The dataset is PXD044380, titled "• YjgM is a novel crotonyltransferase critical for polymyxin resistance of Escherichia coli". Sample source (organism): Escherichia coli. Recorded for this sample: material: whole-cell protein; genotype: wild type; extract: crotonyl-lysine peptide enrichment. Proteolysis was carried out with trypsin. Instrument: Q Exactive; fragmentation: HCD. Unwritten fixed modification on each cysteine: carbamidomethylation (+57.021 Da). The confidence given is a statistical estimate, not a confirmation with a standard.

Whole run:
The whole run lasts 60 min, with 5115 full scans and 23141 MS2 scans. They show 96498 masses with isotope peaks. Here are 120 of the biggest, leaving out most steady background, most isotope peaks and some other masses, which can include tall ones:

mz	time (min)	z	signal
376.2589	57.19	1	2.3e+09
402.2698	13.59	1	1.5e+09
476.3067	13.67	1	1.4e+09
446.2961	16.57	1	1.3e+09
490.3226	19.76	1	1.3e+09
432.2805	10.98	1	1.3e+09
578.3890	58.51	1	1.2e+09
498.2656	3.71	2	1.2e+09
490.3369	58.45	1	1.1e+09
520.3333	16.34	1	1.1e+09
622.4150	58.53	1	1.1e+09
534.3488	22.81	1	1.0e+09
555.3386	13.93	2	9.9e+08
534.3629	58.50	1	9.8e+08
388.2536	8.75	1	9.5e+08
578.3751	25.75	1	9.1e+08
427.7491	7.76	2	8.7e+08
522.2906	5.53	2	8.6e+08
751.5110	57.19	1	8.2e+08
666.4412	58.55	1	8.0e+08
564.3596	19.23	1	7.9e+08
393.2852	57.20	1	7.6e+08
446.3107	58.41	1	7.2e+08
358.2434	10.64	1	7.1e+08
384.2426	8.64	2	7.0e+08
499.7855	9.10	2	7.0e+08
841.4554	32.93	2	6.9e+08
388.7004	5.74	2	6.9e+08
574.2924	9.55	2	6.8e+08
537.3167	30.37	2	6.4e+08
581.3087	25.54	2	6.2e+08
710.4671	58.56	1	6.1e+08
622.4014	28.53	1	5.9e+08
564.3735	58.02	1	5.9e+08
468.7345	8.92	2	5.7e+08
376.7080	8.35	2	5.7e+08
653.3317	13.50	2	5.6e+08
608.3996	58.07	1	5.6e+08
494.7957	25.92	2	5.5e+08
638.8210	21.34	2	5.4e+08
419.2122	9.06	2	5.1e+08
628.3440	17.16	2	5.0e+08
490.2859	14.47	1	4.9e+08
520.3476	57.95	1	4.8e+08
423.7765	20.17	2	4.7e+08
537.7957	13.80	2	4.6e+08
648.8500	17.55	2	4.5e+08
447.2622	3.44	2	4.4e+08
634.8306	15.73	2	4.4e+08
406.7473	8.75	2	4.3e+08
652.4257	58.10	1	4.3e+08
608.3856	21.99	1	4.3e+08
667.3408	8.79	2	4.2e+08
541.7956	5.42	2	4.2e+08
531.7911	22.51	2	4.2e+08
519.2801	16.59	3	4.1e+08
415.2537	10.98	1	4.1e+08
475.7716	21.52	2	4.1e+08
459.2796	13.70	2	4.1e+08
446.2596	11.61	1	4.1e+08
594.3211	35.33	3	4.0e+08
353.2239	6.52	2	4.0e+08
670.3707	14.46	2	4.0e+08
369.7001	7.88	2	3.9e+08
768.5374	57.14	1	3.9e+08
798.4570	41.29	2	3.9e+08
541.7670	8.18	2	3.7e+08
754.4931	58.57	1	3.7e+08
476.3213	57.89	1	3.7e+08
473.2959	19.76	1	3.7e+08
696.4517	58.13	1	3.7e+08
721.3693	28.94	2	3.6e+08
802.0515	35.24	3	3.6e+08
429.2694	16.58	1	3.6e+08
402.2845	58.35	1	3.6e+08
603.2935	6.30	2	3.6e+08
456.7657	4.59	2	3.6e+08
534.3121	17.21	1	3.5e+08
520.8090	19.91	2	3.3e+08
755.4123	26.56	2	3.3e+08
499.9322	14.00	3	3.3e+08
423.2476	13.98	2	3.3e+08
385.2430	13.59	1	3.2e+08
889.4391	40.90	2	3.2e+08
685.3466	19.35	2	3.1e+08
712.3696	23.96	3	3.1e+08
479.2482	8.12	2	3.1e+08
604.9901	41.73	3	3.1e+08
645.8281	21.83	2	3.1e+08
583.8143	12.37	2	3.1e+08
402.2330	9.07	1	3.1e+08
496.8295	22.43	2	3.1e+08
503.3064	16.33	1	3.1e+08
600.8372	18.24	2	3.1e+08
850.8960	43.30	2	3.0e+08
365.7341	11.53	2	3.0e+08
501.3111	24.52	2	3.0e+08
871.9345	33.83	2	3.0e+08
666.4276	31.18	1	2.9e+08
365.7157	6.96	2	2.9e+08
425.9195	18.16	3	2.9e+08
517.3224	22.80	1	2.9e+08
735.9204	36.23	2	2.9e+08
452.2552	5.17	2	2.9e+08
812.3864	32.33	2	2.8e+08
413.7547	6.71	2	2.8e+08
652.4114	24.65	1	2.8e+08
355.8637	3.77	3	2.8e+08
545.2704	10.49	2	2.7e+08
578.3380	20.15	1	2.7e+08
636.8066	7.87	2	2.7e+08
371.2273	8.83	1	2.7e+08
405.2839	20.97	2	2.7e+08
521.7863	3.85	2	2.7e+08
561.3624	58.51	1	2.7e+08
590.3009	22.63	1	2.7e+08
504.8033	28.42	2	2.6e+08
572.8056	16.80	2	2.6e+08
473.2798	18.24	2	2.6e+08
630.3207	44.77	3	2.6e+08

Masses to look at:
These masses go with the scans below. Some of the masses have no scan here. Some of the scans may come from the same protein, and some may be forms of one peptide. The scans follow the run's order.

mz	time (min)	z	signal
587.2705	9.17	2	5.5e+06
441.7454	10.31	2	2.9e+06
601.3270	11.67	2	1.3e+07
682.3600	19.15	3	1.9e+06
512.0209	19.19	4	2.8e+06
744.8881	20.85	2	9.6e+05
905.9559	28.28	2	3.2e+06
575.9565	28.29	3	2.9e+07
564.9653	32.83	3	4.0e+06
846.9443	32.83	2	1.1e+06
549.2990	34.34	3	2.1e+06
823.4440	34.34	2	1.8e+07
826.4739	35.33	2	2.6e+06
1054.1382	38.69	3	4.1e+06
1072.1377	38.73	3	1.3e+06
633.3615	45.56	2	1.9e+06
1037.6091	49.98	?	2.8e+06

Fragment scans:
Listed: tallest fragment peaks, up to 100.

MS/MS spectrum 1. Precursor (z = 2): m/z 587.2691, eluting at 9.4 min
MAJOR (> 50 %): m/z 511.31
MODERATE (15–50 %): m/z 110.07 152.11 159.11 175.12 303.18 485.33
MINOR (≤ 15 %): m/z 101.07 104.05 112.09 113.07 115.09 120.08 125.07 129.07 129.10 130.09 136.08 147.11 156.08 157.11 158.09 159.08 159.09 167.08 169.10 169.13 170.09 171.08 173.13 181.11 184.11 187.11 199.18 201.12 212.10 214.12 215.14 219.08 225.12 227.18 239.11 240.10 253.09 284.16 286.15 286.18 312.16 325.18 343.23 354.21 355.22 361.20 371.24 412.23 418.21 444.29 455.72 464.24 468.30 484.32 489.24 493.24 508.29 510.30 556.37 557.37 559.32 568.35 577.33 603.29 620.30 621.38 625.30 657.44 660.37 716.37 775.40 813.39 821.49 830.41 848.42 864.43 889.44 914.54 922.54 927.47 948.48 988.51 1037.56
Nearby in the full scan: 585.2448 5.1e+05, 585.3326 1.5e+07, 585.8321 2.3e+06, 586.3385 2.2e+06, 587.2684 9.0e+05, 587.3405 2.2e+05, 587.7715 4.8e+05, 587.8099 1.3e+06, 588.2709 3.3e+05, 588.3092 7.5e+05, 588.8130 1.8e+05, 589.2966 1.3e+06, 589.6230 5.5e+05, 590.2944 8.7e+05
Explained peaks: no assignments
Rank 1: none found

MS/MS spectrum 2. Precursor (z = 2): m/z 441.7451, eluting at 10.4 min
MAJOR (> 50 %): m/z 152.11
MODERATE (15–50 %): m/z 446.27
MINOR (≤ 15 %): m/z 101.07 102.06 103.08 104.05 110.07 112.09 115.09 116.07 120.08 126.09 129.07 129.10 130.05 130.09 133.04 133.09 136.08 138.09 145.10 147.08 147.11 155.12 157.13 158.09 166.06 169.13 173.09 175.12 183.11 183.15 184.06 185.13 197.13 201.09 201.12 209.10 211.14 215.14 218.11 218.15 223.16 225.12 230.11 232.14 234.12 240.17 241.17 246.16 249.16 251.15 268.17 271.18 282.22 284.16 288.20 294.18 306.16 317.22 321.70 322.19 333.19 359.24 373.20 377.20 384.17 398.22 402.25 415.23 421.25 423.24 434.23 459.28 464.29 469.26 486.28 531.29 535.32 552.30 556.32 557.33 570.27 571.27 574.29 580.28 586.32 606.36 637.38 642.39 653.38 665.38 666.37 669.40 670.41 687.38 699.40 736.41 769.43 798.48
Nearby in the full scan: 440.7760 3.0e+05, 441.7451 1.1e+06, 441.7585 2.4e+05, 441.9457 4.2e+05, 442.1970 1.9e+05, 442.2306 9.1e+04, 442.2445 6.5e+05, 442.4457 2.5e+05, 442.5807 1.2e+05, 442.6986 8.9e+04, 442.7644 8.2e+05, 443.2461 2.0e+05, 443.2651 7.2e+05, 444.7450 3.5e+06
Explained peaks: immonium Q (101.07), immonium H (110.07), immonium F (120.08), y1-H2O (129.07), y1-NH3 (130.05), y1 (147.08), y2-NH3 (201.09), y2 (218.11), a2 (223.16), b2 (251.15), b3 (322.19), b5 2+ (333.19), b4 (469.26), a5 (637.38), b5 (665.38), b6 (736.41)
Rank 1: LHAFK(+68.03)AQ
Match confidence: fairly confident, 95%

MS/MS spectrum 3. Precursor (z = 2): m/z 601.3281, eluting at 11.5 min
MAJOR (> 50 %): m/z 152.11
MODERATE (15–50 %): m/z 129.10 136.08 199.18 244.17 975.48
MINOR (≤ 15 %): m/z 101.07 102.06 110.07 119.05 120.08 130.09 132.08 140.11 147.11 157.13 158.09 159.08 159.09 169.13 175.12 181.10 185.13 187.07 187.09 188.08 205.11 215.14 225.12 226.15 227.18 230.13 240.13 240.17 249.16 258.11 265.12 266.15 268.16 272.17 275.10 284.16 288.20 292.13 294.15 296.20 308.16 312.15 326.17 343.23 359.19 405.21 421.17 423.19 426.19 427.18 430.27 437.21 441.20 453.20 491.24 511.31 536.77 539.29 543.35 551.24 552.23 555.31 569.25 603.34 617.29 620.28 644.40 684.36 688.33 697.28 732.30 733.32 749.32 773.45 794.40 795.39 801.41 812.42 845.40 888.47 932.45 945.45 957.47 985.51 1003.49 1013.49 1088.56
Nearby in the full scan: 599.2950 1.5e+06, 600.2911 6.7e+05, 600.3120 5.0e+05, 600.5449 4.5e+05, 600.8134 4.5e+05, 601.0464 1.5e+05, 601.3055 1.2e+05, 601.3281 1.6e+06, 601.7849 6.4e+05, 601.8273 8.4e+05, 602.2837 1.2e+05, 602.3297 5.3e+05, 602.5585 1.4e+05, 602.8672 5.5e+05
Explained peaks: immonium Q (101.07), immonium E (102.06), y1-H2O (129.10), y1-NH3 (130.09), immonium Y (136.08), y1 (147.11), a2 (199.18), y2-H2O (226.15), b2 (227.18), y2 (244.17), y3 (359.19), internal LYQ (405.21), internal YQE (421.17), internal EK(+68.03)D-H2O (423.19), internal EK(+68.03)D (441.20), y4 (555.31), internal QEK(+68.03)D (569.25), internal YQEK(+68.03) (617.29), y5 (684.36), y6-H2O (794.40), y6-NH3 (795.39), y6 (812.42), y7-H2O (957.47), y7 (975.48), y8 (1088.56)
Rank 1: ILYQEK(+68.03)DPK
Match confidence: confident, 99%

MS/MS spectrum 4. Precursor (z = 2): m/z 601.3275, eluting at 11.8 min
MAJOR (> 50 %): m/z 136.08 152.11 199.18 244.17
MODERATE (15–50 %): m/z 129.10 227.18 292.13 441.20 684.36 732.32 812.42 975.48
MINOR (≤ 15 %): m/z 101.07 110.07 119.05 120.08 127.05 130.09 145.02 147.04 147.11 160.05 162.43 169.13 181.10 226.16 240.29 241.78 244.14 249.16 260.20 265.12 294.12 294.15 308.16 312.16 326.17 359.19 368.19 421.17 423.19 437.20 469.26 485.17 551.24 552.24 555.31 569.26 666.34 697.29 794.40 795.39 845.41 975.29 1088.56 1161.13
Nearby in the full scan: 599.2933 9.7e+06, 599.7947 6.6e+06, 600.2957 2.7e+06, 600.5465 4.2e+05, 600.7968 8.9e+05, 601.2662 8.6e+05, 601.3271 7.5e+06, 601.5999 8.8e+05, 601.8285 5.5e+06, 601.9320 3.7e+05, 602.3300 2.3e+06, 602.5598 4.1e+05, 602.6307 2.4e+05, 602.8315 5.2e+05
Same precursor as scan 3 and at about the same time. The peaks in common include that scan's y1, y2, y3, y4, y5, y6, y7 and y8.
Explained peaks: immonium Q (101.07), y1-H2O (129.10), y1-NH3 (130.09), immonium Y (136.08), y1 (147.11), a2 (199.18), y2-H2O (226.16), b2 (227.18), y2 (244.17), internal YQ (292.13), internal EK(+68.03)-H2O (308.16), internal K(+68.03)D (312.16), internal EK(+68.03) (326.17), y3 (359.19), internal YQE (421.17), internal EK(+68.03)D-H2O (423.19), internal EK(+68.03)D (441.20), y4 (555.31), internal QEK(+68.03)D (569.26), y5-H2O (666.34), y5 (684.36), y6-H2O (794.40), y6-NH3 (795.39), y6 (812.42), y7 (975.48), y8 (1088.56)
Rank 1: ILYQEK(+68.03)DPK
Match confidence: confident, 99%

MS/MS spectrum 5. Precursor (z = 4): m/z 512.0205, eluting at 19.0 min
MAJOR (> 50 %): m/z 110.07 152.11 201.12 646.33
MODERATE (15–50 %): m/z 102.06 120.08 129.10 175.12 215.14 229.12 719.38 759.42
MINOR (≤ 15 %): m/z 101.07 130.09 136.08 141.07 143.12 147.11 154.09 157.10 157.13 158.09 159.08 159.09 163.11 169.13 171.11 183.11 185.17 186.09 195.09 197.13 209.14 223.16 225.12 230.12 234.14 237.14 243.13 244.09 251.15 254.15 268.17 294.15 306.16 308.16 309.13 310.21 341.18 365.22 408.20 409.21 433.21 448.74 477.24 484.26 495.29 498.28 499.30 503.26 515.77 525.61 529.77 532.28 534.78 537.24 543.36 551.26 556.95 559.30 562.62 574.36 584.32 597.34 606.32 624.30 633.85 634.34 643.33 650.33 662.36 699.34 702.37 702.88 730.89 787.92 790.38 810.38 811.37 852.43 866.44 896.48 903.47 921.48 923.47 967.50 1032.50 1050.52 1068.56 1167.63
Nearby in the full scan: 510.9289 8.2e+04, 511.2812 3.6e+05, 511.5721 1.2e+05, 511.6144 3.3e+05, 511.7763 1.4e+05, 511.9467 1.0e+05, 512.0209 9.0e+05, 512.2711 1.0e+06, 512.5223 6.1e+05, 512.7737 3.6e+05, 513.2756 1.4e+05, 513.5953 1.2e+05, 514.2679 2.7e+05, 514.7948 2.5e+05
Explained peaks: immonium E (102.06), immonium H (110.07), y1-NH3 (158.09), y1 (175.12), internal GH (195.09), a2 (201.12), internal HV-CO (209.14), internal HI-CO (223.16), b2 (229.12), internal HV (237.14), y3-NH3 2+ (243.13), internal EN (244.09), internal HI (251.15), internal GK(+68.03) (254.15), internal GHV (294.15), y2 (306.16), internal NGH (309.13), internal SGK(+68.03) (341.18), internal NGHV (408.20), y7 2+ (448.74), y8 2+ (484.26), y14 3+ (525.61), y9 2+ (534.78), y4 (559.30), y10 2+ (584.32), y16 3+ (606.32), b6-H2O (624.30), y11 2+ (633.85), y5 (646.33), y13 2+ (730.89), y6 (759.42), y14 2+ (787.92), y15 2+ (852.43), y7 (896.48), y8 (967.50), y9 (1068.56), y10 (1167.63)
Rank 1: VELENGHVVTAHISGK(+68.03)MR
Match confidence: confident, 99%

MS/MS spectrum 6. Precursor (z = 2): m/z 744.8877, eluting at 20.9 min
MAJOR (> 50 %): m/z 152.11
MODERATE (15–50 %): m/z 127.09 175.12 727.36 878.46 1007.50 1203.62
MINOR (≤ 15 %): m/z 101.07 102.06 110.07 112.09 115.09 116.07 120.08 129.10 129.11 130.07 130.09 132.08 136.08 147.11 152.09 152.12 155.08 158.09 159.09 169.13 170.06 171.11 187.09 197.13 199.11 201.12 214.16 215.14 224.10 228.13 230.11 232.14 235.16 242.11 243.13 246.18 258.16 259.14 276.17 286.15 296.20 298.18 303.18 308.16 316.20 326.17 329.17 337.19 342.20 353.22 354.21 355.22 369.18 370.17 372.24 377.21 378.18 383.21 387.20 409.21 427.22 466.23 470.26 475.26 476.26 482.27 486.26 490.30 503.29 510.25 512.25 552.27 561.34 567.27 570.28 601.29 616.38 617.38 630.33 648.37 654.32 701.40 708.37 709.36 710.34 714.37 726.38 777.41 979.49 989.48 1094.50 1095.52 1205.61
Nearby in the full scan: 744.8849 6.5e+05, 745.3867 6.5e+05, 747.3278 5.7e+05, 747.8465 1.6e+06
Explained peaks: immonium E (102.06), immonium R-NH3 (112.09), y1-NH3 (158.09), immonium W (159.09), y1 (175.12), a2 (258.16), y2-NH3 (259.14), y2 (276.17), b2 (286.15), y3 (377.21), internal K(+68.03)ET-H2O (409.21), internal K(+68.03)ET (427.22), b3 (482.27), y4 (490.30), internal WK(+68.03)E (512.25), y5 (561.34), y6 (648.37), y7 (777.41), y8 (878.46), y9-H2O (989.48), y9 (1007.50), y10 (1203.62)
Rank 1: VWK(+68.03)ETESALTTR
Match confidence: confident, 99%

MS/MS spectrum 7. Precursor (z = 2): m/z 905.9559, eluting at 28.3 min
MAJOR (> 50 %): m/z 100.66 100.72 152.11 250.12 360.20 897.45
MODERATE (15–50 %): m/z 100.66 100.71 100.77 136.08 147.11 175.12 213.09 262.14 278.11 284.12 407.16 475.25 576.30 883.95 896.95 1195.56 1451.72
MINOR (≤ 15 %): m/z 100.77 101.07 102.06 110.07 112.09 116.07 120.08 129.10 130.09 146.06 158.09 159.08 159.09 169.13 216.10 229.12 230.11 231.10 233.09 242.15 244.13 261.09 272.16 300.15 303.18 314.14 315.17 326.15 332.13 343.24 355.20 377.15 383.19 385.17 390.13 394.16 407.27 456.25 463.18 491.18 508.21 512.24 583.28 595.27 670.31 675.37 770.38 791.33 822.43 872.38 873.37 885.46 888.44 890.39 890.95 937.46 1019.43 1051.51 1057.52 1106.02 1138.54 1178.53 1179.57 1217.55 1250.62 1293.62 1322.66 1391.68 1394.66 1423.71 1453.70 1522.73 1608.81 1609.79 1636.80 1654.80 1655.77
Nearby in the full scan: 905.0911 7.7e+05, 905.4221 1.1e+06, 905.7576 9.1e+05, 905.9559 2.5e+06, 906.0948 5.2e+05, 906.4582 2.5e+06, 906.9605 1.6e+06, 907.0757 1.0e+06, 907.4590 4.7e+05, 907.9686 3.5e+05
Explained peaks: immonium Q (101.07), immonium E (102.06), immonium R-NH3 (112.09), y1-NH3 (158.09), immonium W (159.09), a1 (169.13), y1 (175.12), y2 (303.18), b3 (407.27), y8 (885.46), precursor-NH3 2+ (896.95), precursor-NH3 2+ 13C (897.45), y10 (1057.52), y11 (1217.55)
Rank 1: K(+68.03)PLWCGDTGPEVVQR as its M+1 isotope
Match confidence: doubtful, 25%

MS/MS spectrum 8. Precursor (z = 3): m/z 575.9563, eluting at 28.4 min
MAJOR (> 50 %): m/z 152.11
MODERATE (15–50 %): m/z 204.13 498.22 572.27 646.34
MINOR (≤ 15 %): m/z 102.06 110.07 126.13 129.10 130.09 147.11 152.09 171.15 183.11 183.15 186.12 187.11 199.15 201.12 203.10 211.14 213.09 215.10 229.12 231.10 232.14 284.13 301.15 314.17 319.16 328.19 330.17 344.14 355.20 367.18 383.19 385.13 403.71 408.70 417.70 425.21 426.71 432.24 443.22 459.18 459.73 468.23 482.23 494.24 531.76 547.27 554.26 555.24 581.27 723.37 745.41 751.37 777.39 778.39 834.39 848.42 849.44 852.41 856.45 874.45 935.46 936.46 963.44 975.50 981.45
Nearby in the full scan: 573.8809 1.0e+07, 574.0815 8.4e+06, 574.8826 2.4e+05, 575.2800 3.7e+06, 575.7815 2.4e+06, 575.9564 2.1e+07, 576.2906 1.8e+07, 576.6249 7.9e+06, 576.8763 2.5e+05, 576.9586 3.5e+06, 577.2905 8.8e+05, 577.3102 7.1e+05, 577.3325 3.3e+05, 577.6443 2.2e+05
Explained peaks: no assignments
Rank 1: unidentified

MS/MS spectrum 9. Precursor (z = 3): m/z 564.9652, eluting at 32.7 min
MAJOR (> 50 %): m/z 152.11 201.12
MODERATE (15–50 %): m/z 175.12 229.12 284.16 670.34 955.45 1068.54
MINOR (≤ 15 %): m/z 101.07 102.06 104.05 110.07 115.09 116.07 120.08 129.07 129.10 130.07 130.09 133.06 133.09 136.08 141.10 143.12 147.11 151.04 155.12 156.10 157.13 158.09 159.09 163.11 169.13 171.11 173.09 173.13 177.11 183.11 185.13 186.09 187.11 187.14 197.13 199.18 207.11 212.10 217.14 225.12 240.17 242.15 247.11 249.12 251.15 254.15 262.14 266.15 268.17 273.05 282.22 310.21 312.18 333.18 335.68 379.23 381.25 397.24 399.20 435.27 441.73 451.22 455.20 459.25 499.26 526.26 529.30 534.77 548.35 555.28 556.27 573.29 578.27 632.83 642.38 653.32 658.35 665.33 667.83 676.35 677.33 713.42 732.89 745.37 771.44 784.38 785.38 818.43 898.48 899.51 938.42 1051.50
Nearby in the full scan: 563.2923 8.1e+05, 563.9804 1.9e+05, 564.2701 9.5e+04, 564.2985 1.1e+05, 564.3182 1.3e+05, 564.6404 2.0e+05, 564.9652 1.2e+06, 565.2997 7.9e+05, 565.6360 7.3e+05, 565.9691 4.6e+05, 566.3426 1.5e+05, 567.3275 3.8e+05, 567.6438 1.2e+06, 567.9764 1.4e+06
Explained peaks: immonium H (110.07), immonium F (120.08), internal LG-CO (143.12), y1-NH3 (158.09), internal LG (171.11), y1 (175.12), a2 (201.12), internal NP (212.10), b2 (229.12), internal SK(+68.03)-H2O (266.15), internal K(+68.03)L-CO (282.22), internal SK(+68.03) (284.16), internal K(+68.03)L (310.21), y2 (312.18), y5 2+ (335.68), internal ISK(+68.03)-H2O (379.23), internal ISK(+68.03) (397.24), internal LGNN (399.20), y3 (459.25), y9-NH3 2+ (526.26), y9 2+ (534.77), y4-NH3 (556.27), y4 (573.29), y10 2+ (632.83), y5-NH3 (653.32), y11-NH3 2+ (667.83), y5 (670.34), y11 2+ (676.35), y12 2+ (732.89), y6 (784.38), y8-NH3 (938.42), y8 (955.45), y9-NH3 (1051.50), y9 (1068.54)
Rank 1: DIISK(+68.03)LGNNPNFHR
Match confidence: confident, 99%

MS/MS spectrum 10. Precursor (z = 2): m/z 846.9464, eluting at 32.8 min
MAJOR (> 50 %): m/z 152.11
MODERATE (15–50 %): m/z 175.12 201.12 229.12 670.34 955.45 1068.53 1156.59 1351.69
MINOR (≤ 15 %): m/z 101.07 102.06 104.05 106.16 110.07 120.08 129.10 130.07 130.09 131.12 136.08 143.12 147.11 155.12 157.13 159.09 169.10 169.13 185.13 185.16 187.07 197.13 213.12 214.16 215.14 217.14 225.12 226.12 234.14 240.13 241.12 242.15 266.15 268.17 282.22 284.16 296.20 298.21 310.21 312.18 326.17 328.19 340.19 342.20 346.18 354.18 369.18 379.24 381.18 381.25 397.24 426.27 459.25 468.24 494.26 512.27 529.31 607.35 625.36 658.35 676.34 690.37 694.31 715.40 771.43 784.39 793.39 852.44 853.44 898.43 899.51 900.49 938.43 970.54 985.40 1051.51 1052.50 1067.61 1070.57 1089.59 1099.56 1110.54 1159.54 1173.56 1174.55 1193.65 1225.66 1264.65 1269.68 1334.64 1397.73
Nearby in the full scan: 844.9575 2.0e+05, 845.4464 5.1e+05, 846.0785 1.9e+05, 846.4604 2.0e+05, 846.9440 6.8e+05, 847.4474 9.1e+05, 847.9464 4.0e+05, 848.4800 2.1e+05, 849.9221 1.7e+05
Same neutral mass as scan 9, at another charge and at about the same time. Recurring here: that scan's y1, y2, y3, y5, y6, y8, y9 and y11 2+.
Explained peaks: immonium H (110.07), immonium F (120.08), y1 (175.12), a2 (201.12), b2 (229.12), y2 (312.18), b3 (342.20), internal ISK(+68.03)-H2O (379.24), internal ISK(+68.03) (397.24), y3 (459.25), b9 2+ (512.27), b5-H2O (607.35), b5 (625.36), y5 (670.34), y11 2+ (676.34), y6 (784.39), y7 (898.43), y8-NH3 (938.43), y8 (955.45), y9-NH3 (1051.51), y9 (1068.53), y10 (1264.65), y11 (1351.69)
Rank 1: DIISK(+68.03)LGNNPNFHR
Match confidence: confident, 99%

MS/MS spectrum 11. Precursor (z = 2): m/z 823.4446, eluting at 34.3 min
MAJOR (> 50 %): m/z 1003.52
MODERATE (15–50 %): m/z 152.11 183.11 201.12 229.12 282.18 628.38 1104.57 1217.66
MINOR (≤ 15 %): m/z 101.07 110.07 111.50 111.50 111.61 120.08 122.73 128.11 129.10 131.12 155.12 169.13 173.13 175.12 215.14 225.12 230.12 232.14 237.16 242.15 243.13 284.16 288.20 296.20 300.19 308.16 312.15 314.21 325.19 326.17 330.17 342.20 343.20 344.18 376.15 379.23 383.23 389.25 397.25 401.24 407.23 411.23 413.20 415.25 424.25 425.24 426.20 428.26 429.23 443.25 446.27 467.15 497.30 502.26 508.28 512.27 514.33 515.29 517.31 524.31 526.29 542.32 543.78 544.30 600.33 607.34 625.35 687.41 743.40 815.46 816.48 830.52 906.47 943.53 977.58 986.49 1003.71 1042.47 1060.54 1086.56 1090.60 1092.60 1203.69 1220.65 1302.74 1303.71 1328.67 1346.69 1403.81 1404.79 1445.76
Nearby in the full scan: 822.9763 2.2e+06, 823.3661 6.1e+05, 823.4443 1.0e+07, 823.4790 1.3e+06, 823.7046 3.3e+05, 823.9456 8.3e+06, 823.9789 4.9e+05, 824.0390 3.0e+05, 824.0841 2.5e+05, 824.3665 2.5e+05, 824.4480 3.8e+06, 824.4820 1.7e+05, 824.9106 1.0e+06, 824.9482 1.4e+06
Explained peaks: a2 (173.13), y1 (175.12), b2-H2O (183.11), b2 (201.12), internal LT (215.14), internal EL-H2O (225.12), internal VE (229.12), y2 (232.14), internal EL (243.13), b3-H2O (282.18), internal SK(+68.03) (284.16), b3 (300.19), internal TVE-H2O (312.15), internal ELT-H2O (326.17), internal TVE (330.17), internal VEL (342.20), internal ELT (344.18), internal PYD (376.15), internal LSK(+68.03)-H2O (379.23), internal LSK(+68.03) (397.25), a4 (401.24), b4-H2O (411.23), y3 (428.26), b4 (429.23), internal TVEL (443.25), y8 2+ (502.26), internal DLSK(+68.03) (512.27), a5 (514.33), y4 (515.29), b5-H2O (524.31), b5 (542.32), y9-H2O 2+ (543.78), y10-H2O 2+ (600.33), b6-H2O (625.35), y5 (628.38), y6 (743.40), y7 (906.47), y8-NH3 (986.49), y8 (1003.52), y9-H2O (1086.56), y9 (1104.57), y10 (1217.66), y11 (1346.69), y12 (1445.76)
Rank 1: VTVELTPYDLSK(+68.03)GR
Match confidence: confident, 99%

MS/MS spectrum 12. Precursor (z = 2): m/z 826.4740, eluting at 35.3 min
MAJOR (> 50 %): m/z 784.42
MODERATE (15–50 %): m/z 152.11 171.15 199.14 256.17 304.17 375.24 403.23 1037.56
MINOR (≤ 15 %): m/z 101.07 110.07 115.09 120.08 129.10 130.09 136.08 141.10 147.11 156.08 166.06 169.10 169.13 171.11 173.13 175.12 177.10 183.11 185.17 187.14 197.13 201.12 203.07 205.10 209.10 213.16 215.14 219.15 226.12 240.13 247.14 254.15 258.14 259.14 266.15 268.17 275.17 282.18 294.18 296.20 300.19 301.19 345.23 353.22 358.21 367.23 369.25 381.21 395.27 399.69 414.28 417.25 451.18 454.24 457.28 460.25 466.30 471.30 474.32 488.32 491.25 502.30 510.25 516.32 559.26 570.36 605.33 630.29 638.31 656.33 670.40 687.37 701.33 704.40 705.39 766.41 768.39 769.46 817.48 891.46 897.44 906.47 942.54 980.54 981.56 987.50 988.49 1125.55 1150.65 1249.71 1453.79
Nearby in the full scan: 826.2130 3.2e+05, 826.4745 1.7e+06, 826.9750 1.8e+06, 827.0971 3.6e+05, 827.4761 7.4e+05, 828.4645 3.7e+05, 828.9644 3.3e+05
Explained peaks: immonium Q (101.07), immonium F (120.08), y1-H2O (129.10), y1-NH3 (130.09), y1 (147.11), internal PV-CO (169.13), internal LG (171.11), a2 (171.15), internal GF-CO (177.10), internal VL-CO (185.17), internal PV (197.13), b2 (199.14), internal GF (205.10), internal VL (213.16), internal FV-CO (219.15), internal FV (247.14), internal GK(+68.03) (254.15), b3 (256.17), y2-NH3 (258.14), y2 (275.17), internal K(+68.03)P (294.18), internal VGF (304.17), internal LGK(+68.03) (367.23), a4 (375.24), internal PPVS (381.21), b4 (403.23), internal GFVL (417.25), internal VLGK(+68.03) (466.30), y4 (491.25), b5 (502.30), internal PPVSE (510.25), internal PPVSEQ (638.31), y6 (687.37), y7-H2O (766.41), y7 (784.42), precursor-H2O 2+ (817.48), y8 (980.54), y9 (1037.56), y10 (1150.65), y11 (1249.71), y13 (1453.79)
Rank 1: VVGFVLGK(+68.03)PPVSEQK
Match confidence: confident, 99%

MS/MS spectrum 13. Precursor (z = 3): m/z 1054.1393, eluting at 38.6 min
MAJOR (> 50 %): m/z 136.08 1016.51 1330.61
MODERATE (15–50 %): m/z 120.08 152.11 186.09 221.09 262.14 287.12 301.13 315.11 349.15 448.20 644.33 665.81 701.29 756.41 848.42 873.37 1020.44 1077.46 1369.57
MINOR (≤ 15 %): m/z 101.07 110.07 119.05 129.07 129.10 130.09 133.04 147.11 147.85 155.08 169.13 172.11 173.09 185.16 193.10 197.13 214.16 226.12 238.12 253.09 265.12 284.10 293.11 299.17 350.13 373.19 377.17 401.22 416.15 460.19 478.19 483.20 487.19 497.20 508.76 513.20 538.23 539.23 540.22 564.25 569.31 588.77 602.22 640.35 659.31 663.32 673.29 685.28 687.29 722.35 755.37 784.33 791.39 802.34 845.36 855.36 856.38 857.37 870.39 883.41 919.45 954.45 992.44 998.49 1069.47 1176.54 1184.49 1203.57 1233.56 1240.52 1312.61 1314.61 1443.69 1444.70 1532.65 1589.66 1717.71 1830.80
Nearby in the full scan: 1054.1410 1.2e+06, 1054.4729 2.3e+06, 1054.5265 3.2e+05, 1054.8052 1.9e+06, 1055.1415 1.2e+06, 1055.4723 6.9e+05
Explained peaks: immonium Q (101.07), immonium H (110.07), immonium F (120.08), internal AG (129.07), y1-H2O (129.10), y1-NH3 (130.09), immonium C(cam) (133.04), immonium Y (136.08), y1 (147.11), internal PG (155.08), internal TA (173.09), internal GQ (186.09), internal GY-CO (193.10), internal GY (221.09), internal PAG (226.12), internal HD (253.09), y2 (262.14), internal YE-CO (265.12), internal YE (293.11), internal GQL (299.17), b2 (301.13), internal PGC (315.11), internal YGQ (349.15), internal PAGF (373.19), y3 (377.17), internal GFK(+68.03) (401.22), b3 (416.15), y4 (448.20), internal EYGQ (478.19), internal PGCPA (483.20), b4 (487.19), internal FGYE (497.20), y9 2+ (508.76), internal GYEY (513.20), b10 2+ (539.23), internal PGCPAG (540.22), internal PAGFK(+68.03) (569.31), y10 2+ (588.77), b5 (602.22), internal PAGFK(+68.03)A (640.35), y5 (644.33), y12 2+ (665.81), a6 (673.29), b12 2+ (685.28), b6 (701.29), y13 2+ (722.35), b7-H2O (784.33), y6 (791.39), b7 (802.34), y7 (848.42), b8-H2O (855.36), b8 (873.37), y8 (919.45), a9 (992.44), y9-H2O (998.49), y9 (1016.51), b9 (1020.44), b10 (1077.46), y10 (1176.54), y11 (1233.56), b11 (1240.52), y12-H2O (1312.61), y12 (1330.61), b12 (1369.57), y13 (1443.69), b13 (1532.65), b14 (1589.66), b15 (1717.71), b16 (1830.80)
Rank 1: YHDADVTAFGYEYGQLPGCPAGFK(+68.03)ADDK
Match confidence: confident, 99%

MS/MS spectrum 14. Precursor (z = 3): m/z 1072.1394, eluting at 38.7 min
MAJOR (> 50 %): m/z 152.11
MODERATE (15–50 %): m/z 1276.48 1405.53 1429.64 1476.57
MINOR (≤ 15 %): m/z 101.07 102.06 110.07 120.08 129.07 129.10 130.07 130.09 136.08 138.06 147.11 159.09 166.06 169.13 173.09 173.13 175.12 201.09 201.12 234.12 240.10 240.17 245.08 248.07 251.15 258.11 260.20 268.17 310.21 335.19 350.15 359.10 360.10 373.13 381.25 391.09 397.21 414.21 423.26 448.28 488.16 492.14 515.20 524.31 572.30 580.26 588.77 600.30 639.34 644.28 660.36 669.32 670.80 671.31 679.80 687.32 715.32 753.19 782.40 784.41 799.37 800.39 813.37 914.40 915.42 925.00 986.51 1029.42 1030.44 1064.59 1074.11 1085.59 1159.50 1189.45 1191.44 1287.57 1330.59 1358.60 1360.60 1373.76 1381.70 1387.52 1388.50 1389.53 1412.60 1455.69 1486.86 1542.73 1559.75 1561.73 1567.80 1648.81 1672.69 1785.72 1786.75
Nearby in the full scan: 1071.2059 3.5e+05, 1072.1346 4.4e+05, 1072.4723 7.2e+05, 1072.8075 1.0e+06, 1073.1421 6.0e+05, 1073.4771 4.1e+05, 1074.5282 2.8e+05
Explained peaks: immonium Q (101.07), immonium E (102.06), immonium H (110.07), y1-H2O (129.10), y1-NH3 (130.09), immonium Y (136.08), y1 (147.11), immonium W (159.09), internal AE-CO (173.09), internal SL-CO (173.13), internal AE (201.09), internal SL (201.12), internal EQ-H2O (240.10), internal K(+68.03)A-CO (240.17), internal DE (245.08), internal SC (248.07), b2 (251.15), internal EQ (258.11), y2 (260.20), internal K(+68.03)A (268.17), internal IK(+68.03) (310.21), internal YW (350.15), internal DDE (360.10), internal DEQ (373.13), internal AIK(+68.03) (381.25), internal CDD (391.09), internal K(+68.03)AE (397.21), b3 (414.21), y3 (423.26), internal DDEQ (488.16), internal ESCD (492.14), y4 (524.31), a4 (572.30), b9 2+ (580.26), b4 (600.30), y5 (639.34), b10 2+ (644.28), b5-H2O (669.32), b11-H2O 2+ (670.80), b11 2+ (679.80), b5 (687.32), b12 2+ (715.32), b6-H2O (782.40), y6 (799.37), y7 (914.40), y8 (1029.42), b9 (1159.50), y9 (1189.45), y10 (1276.48), b10 (1287.57), b11 (1358.60), y11-H2O (1387.52), y11-NH3 (1388.50), y11 (1405.53), b12-NH3 (1412.60), b12 (1429.64), y12 (1476.57), b13 (1542.73), y13 (1672.69)
Rank 1: LHYWSLDDEQAAIK(+68.03)AESCDDCDTYLK
Match confidence: confident, 99%

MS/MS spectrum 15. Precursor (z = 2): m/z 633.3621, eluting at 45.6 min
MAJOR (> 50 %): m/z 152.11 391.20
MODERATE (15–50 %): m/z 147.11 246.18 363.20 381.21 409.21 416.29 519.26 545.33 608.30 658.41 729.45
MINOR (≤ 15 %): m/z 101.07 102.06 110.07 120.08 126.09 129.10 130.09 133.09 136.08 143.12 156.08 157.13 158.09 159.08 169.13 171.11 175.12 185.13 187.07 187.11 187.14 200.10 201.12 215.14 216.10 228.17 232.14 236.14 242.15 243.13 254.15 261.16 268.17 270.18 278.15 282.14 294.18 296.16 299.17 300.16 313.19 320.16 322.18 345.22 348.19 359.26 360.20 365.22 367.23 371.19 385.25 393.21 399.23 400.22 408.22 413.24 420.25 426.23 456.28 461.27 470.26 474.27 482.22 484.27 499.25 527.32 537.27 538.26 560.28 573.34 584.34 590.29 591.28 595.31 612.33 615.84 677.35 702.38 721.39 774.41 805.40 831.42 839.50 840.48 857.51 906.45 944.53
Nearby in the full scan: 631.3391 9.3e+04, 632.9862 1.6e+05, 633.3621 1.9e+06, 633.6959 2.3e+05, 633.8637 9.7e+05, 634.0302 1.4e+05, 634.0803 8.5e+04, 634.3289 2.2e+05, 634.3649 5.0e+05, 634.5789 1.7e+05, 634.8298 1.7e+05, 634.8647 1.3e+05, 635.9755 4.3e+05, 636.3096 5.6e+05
Explained peaks: no assignments
Rank 1: unassigned

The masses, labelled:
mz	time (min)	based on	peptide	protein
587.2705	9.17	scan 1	not assigned	-
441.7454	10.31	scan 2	LHAFK(+68.03)AQ	pth
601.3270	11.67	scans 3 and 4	ILYQEK(+68.03)DPK	fdhE
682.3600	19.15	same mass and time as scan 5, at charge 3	VELENGHVVTAHISGK(+68.03)MR	infA
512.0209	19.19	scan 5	VELENGHVVTAHISGK(+68.03)MR	infA
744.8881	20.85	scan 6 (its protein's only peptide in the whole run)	VWK(+68.03)ETESALTTR	cca (rests on one peptide)
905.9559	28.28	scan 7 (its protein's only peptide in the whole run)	K(+68.03)PLWCGDTGPEVVQR as its M+1 isotope (only a guess)	ybgI, if the peptide is right (rests on one peptide)
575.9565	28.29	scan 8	not assigned	-
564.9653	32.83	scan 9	DIISK(+68.03)LGNNPNFHR	pth
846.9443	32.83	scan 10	DIISK(+68.03)LGNNPNFHR	pth
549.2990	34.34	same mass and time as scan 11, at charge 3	VTVELTPYDLSK(+68.03)GR	infA
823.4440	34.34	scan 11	VTVELTPYDLSK(+68.03)GR	infA
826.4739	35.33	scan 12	VVGFVLGK(+68.03)PPVSEQK	pth
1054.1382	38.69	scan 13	YHDADVTAFGYEYGQLPGCPAGFK(+68.03)ADDK	mtnN
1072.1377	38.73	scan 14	LHYWSLDDEQAAIK(+68.03)AESCDDCDTYLK	fdhE
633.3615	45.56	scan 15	not assigned	-
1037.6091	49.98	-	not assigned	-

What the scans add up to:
- Scans 2, 9, 10 and 12: 3 peptides of Peptidyl-tRNA hydrolase (pth, P0A7D3). These scans cover residues 119-132, 146-160 and 188-194 of its 194 residues.
- Scans 3, 4 and 14: 2 peptides of Protein FdhE (fdhE, P13024). These scans cover residues 238-272 of its 309 residues.
- Scans 5 and 11: 2 peptides of Translation initiation factor IF-1 (infA, P69224). These scans cover residues 24-41 and 53-66 of its 72 residues.